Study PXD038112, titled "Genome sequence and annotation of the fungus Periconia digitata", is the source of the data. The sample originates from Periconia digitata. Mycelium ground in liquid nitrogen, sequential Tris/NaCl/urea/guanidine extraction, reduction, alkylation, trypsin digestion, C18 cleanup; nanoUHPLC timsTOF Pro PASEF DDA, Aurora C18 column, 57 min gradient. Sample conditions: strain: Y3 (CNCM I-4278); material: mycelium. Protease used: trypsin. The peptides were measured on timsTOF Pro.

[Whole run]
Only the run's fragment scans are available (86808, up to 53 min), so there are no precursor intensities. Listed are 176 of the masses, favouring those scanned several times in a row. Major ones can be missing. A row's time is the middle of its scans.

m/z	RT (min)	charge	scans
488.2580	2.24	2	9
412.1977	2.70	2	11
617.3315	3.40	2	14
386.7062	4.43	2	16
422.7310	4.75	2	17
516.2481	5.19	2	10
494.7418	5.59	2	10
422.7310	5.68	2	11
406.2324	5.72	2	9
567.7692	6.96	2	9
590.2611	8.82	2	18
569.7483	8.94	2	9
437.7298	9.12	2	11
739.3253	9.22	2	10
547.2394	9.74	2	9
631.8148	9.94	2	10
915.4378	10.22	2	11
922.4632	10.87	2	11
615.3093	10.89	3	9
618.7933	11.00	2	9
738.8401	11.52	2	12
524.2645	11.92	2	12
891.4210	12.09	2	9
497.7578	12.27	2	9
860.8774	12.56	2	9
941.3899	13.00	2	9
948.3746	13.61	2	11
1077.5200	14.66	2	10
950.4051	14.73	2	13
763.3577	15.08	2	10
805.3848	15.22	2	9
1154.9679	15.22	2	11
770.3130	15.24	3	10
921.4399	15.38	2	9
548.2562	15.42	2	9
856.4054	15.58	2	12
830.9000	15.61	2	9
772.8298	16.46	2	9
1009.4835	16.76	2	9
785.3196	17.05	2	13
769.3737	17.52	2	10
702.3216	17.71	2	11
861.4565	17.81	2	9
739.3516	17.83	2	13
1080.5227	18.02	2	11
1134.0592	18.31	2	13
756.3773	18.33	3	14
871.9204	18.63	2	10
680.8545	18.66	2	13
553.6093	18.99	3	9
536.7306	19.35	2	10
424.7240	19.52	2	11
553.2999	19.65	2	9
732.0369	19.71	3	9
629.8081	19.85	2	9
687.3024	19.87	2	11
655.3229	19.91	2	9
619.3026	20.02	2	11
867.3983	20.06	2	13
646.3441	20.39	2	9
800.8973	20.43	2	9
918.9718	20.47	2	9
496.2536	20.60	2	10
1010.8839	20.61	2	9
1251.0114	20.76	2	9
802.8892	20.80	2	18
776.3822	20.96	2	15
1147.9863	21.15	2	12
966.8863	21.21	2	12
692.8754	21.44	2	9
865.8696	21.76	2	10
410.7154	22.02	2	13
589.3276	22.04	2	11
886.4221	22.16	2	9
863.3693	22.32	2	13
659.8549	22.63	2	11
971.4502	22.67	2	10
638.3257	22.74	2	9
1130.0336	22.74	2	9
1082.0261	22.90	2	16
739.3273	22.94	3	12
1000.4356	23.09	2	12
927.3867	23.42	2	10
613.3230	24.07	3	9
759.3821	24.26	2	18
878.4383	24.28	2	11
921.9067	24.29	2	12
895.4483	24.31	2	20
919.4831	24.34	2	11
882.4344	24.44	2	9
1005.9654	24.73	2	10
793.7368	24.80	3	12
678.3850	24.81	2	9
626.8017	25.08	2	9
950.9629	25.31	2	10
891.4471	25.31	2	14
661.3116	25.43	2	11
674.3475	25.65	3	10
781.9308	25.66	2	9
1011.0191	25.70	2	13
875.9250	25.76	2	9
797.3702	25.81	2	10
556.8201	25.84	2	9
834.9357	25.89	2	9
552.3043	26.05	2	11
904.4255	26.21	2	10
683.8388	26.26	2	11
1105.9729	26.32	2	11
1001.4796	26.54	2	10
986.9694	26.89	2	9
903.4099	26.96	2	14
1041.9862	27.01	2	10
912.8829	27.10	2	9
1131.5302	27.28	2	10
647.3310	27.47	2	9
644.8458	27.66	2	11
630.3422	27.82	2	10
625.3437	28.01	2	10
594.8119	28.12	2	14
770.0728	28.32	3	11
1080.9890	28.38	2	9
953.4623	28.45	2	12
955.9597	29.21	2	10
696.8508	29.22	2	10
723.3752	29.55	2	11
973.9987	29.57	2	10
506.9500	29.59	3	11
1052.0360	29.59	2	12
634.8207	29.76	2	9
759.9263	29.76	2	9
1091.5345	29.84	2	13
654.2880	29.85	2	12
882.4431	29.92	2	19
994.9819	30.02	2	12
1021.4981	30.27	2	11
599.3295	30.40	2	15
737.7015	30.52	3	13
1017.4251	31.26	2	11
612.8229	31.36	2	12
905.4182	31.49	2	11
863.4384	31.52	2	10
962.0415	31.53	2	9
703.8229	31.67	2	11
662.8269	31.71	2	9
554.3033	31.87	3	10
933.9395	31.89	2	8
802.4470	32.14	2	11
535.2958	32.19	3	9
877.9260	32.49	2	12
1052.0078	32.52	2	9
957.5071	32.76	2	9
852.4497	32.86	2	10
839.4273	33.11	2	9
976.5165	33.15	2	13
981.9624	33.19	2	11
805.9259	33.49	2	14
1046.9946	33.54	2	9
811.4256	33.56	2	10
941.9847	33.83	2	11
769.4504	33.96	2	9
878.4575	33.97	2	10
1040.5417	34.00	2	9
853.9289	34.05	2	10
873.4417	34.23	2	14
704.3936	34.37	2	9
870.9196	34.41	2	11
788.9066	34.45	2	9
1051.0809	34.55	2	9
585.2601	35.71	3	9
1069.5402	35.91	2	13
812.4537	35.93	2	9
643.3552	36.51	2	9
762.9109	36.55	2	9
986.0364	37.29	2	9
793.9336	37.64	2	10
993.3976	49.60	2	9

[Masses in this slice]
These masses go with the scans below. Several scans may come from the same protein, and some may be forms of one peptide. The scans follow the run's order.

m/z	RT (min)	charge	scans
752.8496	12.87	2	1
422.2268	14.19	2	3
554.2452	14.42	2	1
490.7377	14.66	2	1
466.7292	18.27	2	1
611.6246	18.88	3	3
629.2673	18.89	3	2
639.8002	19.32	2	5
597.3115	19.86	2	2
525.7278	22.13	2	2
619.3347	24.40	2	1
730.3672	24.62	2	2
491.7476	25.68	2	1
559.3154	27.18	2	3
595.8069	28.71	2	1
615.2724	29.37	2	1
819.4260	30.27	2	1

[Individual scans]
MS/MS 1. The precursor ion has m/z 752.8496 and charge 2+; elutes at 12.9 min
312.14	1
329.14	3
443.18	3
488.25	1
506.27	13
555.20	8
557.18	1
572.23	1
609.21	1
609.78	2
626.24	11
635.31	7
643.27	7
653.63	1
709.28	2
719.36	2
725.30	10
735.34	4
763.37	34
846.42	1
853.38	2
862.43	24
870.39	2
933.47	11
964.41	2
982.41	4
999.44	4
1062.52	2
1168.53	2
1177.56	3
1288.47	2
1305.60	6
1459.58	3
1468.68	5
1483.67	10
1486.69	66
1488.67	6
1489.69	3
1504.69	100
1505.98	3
Proposed peptide: QAENEAVQEPAYR (99%)
Fragment ions: p (1504.69), y6 (763.37), y7 (862.43), y4 (506.27), y8 (933.47), b6-NH3 (626.24), b7-NH3 (725.30), b5-NH3 (555.20), y5 (635.31), b6 (643.27), y11 (1305.60), b9-NH3 (982.41), b9 (999.44), b3 (329.14), b4 (443.18), y9 (1062.52), b8 (870.39), b8-NH3 (853.38), b5 (572.23)

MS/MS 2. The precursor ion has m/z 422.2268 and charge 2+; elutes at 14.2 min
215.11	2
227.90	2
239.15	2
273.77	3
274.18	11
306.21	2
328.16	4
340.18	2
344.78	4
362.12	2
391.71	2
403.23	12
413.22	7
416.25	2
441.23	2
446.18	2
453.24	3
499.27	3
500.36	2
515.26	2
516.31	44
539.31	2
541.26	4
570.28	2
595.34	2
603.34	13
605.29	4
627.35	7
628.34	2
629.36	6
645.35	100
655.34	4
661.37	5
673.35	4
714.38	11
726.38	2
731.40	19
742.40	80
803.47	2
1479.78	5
Proposed peptide: TPELEVR (99%)
Fragment ions: y5 (645.35), y6 (742.40), y4 (516.31), y3 (403.23), y2 (274.18), y5-H2O (627.35), p-H2O++ (413.22), b5 (570.28), b4 (441.23)

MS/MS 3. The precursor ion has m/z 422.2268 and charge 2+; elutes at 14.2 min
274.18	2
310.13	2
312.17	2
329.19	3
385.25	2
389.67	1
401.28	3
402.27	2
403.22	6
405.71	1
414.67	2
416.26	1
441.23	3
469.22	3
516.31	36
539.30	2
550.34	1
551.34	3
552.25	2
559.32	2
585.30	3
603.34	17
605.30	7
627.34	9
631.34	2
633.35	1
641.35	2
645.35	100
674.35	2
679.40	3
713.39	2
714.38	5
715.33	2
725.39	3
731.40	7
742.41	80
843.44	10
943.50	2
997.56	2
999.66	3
The same precursor as scan 2 and at about the same time. Recurring here: that scan's b4, y4, y5 and y6.
Proposed peptide: TPELEVR (95%)
Fragment ions: y5 (645.35), y6 (742.41), y4 (516.31), y5-H2O (627.34), y6-NH3 (725.39), b4 (441.23)

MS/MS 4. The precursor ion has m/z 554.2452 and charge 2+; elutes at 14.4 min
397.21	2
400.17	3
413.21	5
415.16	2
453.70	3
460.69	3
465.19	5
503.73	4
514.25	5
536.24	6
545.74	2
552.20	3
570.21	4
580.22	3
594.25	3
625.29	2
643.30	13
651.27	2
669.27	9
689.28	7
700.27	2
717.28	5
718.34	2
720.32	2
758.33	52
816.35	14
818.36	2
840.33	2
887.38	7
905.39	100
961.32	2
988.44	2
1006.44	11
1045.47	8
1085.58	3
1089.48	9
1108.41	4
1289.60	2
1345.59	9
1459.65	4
Proposed peptide: TTFDETSHVA (99%)
Fragment ions: y8 (905.39), y7 (758.33), y6 (643.30), y9 (1006.44), y8-H2O (887.38), b4 (465.19), y5 (514.25), y4 (413.21), y9++ (503.73), b5 (594.25), y9-H2O (988.44), p-NH3++ (545.74), y6-H2O (625.29)

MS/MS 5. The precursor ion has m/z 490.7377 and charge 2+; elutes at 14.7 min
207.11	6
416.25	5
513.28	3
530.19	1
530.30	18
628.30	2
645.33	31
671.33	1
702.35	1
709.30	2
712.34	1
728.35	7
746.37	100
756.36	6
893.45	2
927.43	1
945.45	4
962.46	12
Proposed peptide: SFTDNGLAR (99%)
Fragment ions: y7 (746.37), y6 (645.33), y5 (530.30), a2 (207.11), y5-NH3 (513.28), y6-NH3 (628.30), y8 (893.45)

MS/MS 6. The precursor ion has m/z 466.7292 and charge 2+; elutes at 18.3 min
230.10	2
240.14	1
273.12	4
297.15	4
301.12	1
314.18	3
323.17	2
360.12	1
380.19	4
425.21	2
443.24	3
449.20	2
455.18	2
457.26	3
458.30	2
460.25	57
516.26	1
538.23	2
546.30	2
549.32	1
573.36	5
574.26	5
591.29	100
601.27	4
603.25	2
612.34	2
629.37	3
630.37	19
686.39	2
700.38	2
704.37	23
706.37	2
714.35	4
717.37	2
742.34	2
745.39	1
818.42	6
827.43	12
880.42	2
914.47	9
Proposed peptide: GGNIMGLDR (99%)
Fragment ions: y5 (591.29), y4 (460.25), y6 (704.37), y7 (818.42), y5-NH3 (574.26)

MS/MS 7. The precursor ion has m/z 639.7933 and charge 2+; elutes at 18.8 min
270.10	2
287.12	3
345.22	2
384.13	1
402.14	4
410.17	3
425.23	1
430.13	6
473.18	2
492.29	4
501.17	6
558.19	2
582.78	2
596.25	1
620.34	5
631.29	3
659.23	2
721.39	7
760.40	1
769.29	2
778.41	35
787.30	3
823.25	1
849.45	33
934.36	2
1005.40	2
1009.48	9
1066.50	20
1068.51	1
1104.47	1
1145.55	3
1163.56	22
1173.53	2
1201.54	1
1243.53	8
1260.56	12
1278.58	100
Proposed peptide: DPGC[Carbamidomethyl]AGTQFAVR (99%)
Fragment ions: p (1278.58), y7 (778.41), y8 (849.45), y11 (1163.56), y10 (1066.50), y9 (1009.48), y6 (721.39), b5 (501.17), b4 (430.13), y5 (620.34), a4 (402.14), y4 (492.29), b8 (787.30), y11-H2O (1145.55), p-NH3++ (631.29), b6 (558.19), b7 (659.23), a5 (473.18), b10 (1005.40), b3 (270.10), y3 (345.22), b8-H2O (769.29), b9 (934.36), b11 (1104.47), y7-H2O (760.40), y8++ (425.23)

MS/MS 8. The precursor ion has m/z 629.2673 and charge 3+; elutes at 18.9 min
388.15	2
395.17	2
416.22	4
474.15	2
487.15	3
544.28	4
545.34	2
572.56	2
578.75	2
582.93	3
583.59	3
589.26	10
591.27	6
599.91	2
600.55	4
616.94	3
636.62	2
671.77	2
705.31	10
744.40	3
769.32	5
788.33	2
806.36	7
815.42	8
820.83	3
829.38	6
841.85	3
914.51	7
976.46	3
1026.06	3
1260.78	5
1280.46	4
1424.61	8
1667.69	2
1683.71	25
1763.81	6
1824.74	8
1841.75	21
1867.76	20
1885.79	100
Proposed peptide: TTFDETSHVASIQPGSR with an iron(III) ion in place of three protons (+52.911 Da) (unlocalised) (40%)
Fragment ions: p (1885.79), y15 (1683.71), y8 (815.42), y9 (914.51), y5 (544.28), y4 (416.22), y7 (744.40), b12++ (671.77)

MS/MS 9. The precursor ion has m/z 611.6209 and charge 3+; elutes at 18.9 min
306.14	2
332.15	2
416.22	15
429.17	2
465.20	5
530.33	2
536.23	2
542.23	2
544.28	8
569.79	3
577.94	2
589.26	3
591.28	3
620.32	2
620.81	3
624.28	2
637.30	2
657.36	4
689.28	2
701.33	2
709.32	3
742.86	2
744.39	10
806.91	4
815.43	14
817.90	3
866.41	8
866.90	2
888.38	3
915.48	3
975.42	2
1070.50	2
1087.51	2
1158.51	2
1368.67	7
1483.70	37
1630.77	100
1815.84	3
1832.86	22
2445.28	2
Compared with scan 4, this peptide measures about 725.37 Da heavier. Shared peaks include that scan's b4. Shifted by that mass, divided by the ion's charge: scan 4's y6 to 1368.67 (y13 here), y7 to 1483.70 (y14 here), y8 to 1630.77 (y15 here), y9++ to 866.41 (y16++ here).
Proposed peptide: TTFDETSHVASIQPGSR (99%)
Fragment ions: y15 (1630.77), y14 (1483.70), p (1832.86), y4 (416.22), y8 (815.43), y7 (744.39), y16++ (866.41), y5 (544.28), y13 (1368.67), b4 (465.20), y6 (657.36), y11++ (569.79), b13++ (709.32), b3-H2O (332.15), b11-H2O (1158.51), y12++ (620.32), y16+++ (577.94), b10-H2O++ (536.23)

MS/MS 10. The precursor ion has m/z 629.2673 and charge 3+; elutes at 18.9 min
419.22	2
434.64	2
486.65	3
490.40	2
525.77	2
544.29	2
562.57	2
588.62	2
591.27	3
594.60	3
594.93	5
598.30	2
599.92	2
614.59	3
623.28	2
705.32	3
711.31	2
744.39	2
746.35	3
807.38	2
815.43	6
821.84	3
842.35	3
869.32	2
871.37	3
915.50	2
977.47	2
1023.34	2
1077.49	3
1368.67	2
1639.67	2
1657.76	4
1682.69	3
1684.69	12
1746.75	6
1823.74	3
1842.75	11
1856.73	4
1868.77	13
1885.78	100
Proposed peptide: TTFDETSHVASIQPGSR plus an iron(III) ion in place of three protons (+52.911 Da), site not determined (40%)
Fragment ions: p (1885.78), y8 (815.43), y15++ (842.35), b8++ (486.65), y13 (1368.67), y7 (744.39), y5 (544.29)

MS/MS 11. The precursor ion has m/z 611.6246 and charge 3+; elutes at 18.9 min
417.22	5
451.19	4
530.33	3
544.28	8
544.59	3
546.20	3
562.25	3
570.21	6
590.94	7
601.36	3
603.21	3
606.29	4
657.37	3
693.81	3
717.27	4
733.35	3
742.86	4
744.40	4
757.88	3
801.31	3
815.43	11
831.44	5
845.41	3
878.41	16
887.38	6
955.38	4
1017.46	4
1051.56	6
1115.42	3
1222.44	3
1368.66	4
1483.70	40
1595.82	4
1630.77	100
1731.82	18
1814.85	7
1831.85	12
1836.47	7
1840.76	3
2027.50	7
The same precursor as scan 9 and at about the same time. Recurring here: that scan's y5, y6, y7, y8, y13, y14 and y15.
Proposed peptide: TTFDETSHVASIQPGSR (99%)
Fragment ions: y15 (1630.77), y14 (1483.70), y16 (1731.82), y8 (815.43), y5 (544.28), y10 (1051.56), y13 (1368.66), b8-H2O++ (451.19), y7 (744.40), y6 (657.37), y14-H2O++ (733.35)

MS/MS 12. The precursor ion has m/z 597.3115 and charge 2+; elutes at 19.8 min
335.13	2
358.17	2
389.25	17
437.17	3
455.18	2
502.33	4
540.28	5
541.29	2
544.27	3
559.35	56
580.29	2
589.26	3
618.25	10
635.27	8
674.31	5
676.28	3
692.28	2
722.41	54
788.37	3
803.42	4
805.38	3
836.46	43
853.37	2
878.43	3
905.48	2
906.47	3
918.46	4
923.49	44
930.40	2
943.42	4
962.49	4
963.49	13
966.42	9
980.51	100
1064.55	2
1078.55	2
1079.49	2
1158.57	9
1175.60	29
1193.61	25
Proposed peptide: GGVGSNYGIITR (99%)
Fragment ions: y9 (980.51), y5 (559.35), y6 (722.41), y8 (923.49), y7 (836.46), p (1193.61), y3 (389.25), y9-NH3 (963.49), b7-NH3 (618.25), b7 (635.27), y4 (502.33), b10 (918.46), y9-H2O (962.49), b9 (805.38), y8-NH3 (906.47), y8-H2O (905.48), b5 (358.17), int(NYG) (335.13)

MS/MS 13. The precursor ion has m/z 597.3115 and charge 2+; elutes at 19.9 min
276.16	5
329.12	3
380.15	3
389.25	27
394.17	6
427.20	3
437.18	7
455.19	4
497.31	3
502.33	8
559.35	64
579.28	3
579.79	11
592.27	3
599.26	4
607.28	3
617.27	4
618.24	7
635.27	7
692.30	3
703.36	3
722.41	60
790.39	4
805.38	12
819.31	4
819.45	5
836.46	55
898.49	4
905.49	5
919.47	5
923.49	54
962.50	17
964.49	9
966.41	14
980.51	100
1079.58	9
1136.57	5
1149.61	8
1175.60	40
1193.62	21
Same precursor as scan 12 and at about the same time. The peaks in common include scan 12's b9, y3, y4, y5, y6, y7, y8 and y9.
Proposed peptide: GGVGSNYGIITR (99%)
Fragment ions: y9 (980.51), y5 (559.35), y6 (722.41), y7 (836.46), y8 (923.49), y3 (389.25), p (1193.62), y9-H2O (962.50), b9 (805.38), y10 (1079.58), y4 (502.33), b7 (635.27), b7-NH3 (618.24), y2 (276.16), b7-H2O (617.27), b6-NH3 (455.19), b8 (692.30), a7 (607.28)

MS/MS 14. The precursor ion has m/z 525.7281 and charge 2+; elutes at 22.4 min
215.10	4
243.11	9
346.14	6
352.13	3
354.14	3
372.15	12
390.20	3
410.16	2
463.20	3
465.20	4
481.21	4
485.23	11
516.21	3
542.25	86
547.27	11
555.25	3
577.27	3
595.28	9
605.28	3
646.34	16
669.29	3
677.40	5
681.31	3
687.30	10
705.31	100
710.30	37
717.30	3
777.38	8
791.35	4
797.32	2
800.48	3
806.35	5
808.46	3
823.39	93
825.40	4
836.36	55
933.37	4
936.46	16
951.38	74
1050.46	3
Proposed peptide: VDMYGIESH (99%)
Fragment ions: y6 (705.31), y5 (542.25), y8 (951.38), y7 (836.36), y3 (372.15), y4 (485.23), y6-H2O (687.30), y2 (243.11), b3 (346.14), b2 (215.10), y8-H2O (933.37), int(MYG) (352.13), y3-H2O (354.14)

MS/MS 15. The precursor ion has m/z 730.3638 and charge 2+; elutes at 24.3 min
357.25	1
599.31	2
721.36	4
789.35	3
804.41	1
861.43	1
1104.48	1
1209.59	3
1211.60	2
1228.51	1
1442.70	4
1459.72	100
Proposed peptide: HLNYAGGFQDPLK (90%)
Fragment ions: p-H2O++ (721.36), y11 (1209.59), y7 (804.41), y8 (861.43), y3 (357.25)

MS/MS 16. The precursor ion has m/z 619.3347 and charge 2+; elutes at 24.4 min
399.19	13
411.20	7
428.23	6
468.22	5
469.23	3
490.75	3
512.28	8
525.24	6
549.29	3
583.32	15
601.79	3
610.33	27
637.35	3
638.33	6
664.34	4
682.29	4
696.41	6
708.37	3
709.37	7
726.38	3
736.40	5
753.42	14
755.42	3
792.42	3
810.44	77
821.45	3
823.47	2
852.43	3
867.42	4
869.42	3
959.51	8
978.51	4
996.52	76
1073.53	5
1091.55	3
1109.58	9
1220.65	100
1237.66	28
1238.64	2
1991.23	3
Proposed peptide: QLWGGIAIHDK (99%)
Fragment ions: y8 (810.44), y9 (996.52), p (1237.66), p-H2O++ (610.33), y5 (583.32), y7 (753.42), y3 (399.19), y4 (512.28), b9-NH3 (959.51), b3-NH3 (411.20), b7-NH3 (709.37), y6 (696.41), b6-NH3 (638.33), b5-NH3 (525.24), b3 (428.23), b4-NH3 (468.22), b10-H2O (1073.53), y7-NH3 (736.40), y9-H2O (978.51), b10 (1091.55), b8-H2O (821.45), y8-H2O (792.42), b7-H2O (708.37), b7 (726.38), b6-H2O (637.35)

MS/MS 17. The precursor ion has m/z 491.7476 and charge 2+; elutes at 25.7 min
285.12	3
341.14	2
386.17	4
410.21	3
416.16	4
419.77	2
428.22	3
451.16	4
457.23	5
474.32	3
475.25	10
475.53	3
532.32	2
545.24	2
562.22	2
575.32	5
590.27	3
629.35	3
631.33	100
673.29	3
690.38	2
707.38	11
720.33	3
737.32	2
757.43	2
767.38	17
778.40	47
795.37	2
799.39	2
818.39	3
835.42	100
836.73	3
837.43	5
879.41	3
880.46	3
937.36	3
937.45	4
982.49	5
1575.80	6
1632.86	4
Proposed peptide: FGFGVDNVK (99%)
Fragment ions: y6 (631.33), y8 (835.42), y7 (778.40), y4 (475.25), y4-H2O (457.23), p (982.49), y8-NH3 (818.39), b7 (737.32)

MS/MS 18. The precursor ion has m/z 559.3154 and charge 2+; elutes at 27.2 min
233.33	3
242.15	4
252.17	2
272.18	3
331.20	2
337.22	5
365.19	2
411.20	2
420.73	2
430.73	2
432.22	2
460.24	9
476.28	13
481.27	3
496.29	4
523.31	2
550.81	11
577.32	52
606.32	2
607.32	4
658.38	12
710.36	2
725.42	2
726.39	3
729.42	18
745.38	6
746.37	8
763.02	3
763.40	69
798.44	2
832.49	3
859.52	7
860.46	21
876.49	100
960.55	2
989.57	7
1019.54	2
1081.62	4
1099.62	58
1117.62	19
Proposed peptide: QILWTTTVR (99%)
Fragment ions: y7 (876.49), y6 (763.40), y5 (577.32), p (1117.62), y4 (476.28), y6-NH3 (746.37), y8 (989.57), y6-H2O (745.38), b3-H2O (337.22), b2 (242.15), b6-NH3 (726.39)

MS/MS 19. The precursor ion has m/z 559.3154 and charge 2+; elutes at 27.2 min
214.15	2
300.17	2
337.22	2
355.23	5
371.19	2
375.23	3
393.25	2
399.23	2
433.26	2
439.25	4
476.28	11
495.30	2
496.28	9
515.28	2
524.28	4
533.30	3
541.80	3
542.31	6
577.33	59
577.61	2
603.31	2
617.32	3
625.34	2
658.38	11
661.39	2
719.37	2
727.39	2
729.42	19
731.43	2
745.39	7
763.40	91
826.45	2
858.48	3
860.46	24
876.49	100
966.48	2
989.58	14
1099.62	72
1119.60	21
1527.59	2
The same precursor as scan 18 and at about the same time. Recurring here: scan 18's y4, y5, y6, y7 and y8.
Proposed peptide: QILWTTTVR (99%)
Fragment ions: y7 (876.49), y6 (763.40), y5 (577.33), y8 (989.58), y4 (476.28), y6-H2O (745.39), b3 (355.23), b4-NH3 (524.28), y7-H2O (858.48), y3 (375.23), int(LW) (300.17), b3-H2O (337.22), b5-NH3 (625.34), b7-H2O (826.45)

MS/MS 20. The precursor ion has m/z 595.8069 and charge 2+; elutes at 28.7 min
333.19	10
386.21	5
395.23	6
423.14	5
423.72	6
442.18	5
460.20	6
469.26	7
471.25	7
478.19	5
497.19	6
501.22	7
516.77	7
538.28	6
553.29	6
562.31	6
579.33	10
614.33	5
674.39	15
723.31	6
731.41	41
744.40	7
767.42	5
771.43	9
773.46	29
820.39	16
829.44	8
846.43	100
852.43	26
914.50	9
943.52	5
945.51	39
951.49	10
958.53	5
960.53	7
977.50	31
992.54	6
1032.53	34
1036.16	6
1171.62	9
Proposed peptide: ASSVDGLVEWK (99%)
Fragment ions: y7 (846.43), y6 (731.41), y8 (945.51), y9 (1032.53), y5 (674.39), y2 (333.19), y9++ (516.77), b5 (460.20), y7++ (423.72)

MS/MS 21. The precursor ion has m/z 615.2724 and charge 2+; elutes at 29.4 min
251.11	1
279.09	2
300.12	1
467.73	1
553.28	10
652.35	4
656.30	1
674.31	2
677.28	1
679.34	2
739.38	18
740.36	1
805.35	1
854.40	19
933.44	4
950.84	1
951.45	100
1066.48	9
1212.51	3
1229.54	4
Proposed peptide: YDPDSVFQMK (99%)
Fragment ions: y8 (951.45), y7 (854.40), y6 (739.38), y4 (553.28), y9 (1066.48), y5 (652.35), y8-H2O (933.44), p (1229.54), b2 (279.09), int(PDSVFQ) (674.31), b6 (677.28), int(PDS) (300.12)

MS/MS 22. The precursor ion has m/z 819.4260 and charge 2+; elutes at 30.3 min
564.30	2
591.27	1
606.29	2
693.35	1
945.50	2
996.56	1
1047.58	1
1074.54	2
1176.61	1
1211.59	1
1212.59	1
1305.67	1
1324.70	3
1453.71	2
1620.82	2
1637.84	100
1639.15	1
Proposed peptide: IAELHEQLLEEWK (99%)
Fragment ions: p (1637.84), y10 (1324.70), y11 (1453.71), y8 (1074.54), y9++ (606.29), y7 (945.50), b5 (564.30), b6 (693.35), y4 (591.27), y9 isotope (1212.59), b11 (1305.67), b10 (1176.61), b9 (1047.58), y9 (1211.59)

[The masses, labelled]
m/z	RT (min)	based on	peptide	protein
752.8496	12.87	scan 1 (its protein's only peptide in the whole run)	QAENEAVQEPAYR	Uncharacterized protein (A0A9W4XNI0) (rests on one peptide)
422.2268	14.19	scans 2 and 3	TPELEVR	FAD-binding PCMH-type domain-containing protein (A0A9W4XFE0)
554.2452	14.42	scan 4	TTFDETSHVA	FAD-binding PCMH-type domain-containing protein (A0A9W4XFE0)
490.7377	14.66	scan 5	SFTDNGLAR	FAD-binding PCMH-type domain-containing protein (A0A9W4XFE0)
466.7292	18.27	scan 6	GGNIMGLDR	FAD-binding PCMH-type domain-containing protein (A0A9W4XFE0)
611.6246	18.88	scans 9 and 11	TTFDETSHVASIQPGSR	FAD-binding PCMH-type domain-containing protein (A0A9W4XFE0)
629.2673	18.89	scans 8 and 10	TTFDETSHVASIQPGSR with an iron(III) ion in place of three protons (+52.911 Da); the site is not settled (only a guess)	FAD-binding PCMH-type domain-containing protein (A0A9W4XFE0), if the peptide is right
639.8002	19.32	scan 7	DPGC[Carbamidomethyl]AGTQFAVR	FAD-binding PCMH-type domain-containing protein (A0A9W4XFE0)
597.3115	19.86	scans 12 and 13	GGVGSNYGIITR	FAD-binding PCMH-type domain-containing protein (A0A9W4XFE0)
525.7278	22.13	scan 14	VDMYGIESH	FAD-binding PCMH-type domain-containing protein (A0A9W4XFE0)
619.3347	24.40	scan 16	QLWGGIAIHDK	FAD-binding PCMH-type domain-containing protein (A0A9W4XFE0)
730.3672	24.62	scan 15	HLNYAGGFQDPLK	FAD-binding PCMH-type domain-containing protein (A0A9W4XFE0)
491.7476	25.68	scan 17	FGFGVDNVK	FAD-binding PCMH-type domain-containing protein (A0A9W4XFE0)
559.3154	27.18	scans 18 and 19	QILWTTTVR	FAD-binding PCMH-type domain-containing protein (A0A9W4XFE0)
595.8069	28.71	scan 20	ASSVDGLVEWK	FAD-binding PCMH-type domain-containing protein (A0A9W4XFE0)
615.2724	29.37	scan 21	YDPDSVFQMK	FAD-binding PCMH-type domain-containing protein (A0A9W4XFE0)
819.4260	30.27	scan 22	IAELHEQLLEEWK	FAD-binding PCMH-type domain-containing protein (A0A9W4XFE0)

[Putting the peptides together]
- Scans 2, 3, 4, 5, 6, 7, 9, 11, 12, 13, 14, 15, 16, 17, 18, 19, 20, 21 and 22: 15 peptides of FAD-binding PCMH-type domain-containing protein (PDIGIT_LOCUS2715, A0A9W4XFE0). These scans cover residues 88-99, 126-142, 183-191, 219-250, 339-347, 356-368, 388-405, 421-427, 443-466 and 483-492 of its 502 residues. Scans 8 and 10 may belong here too.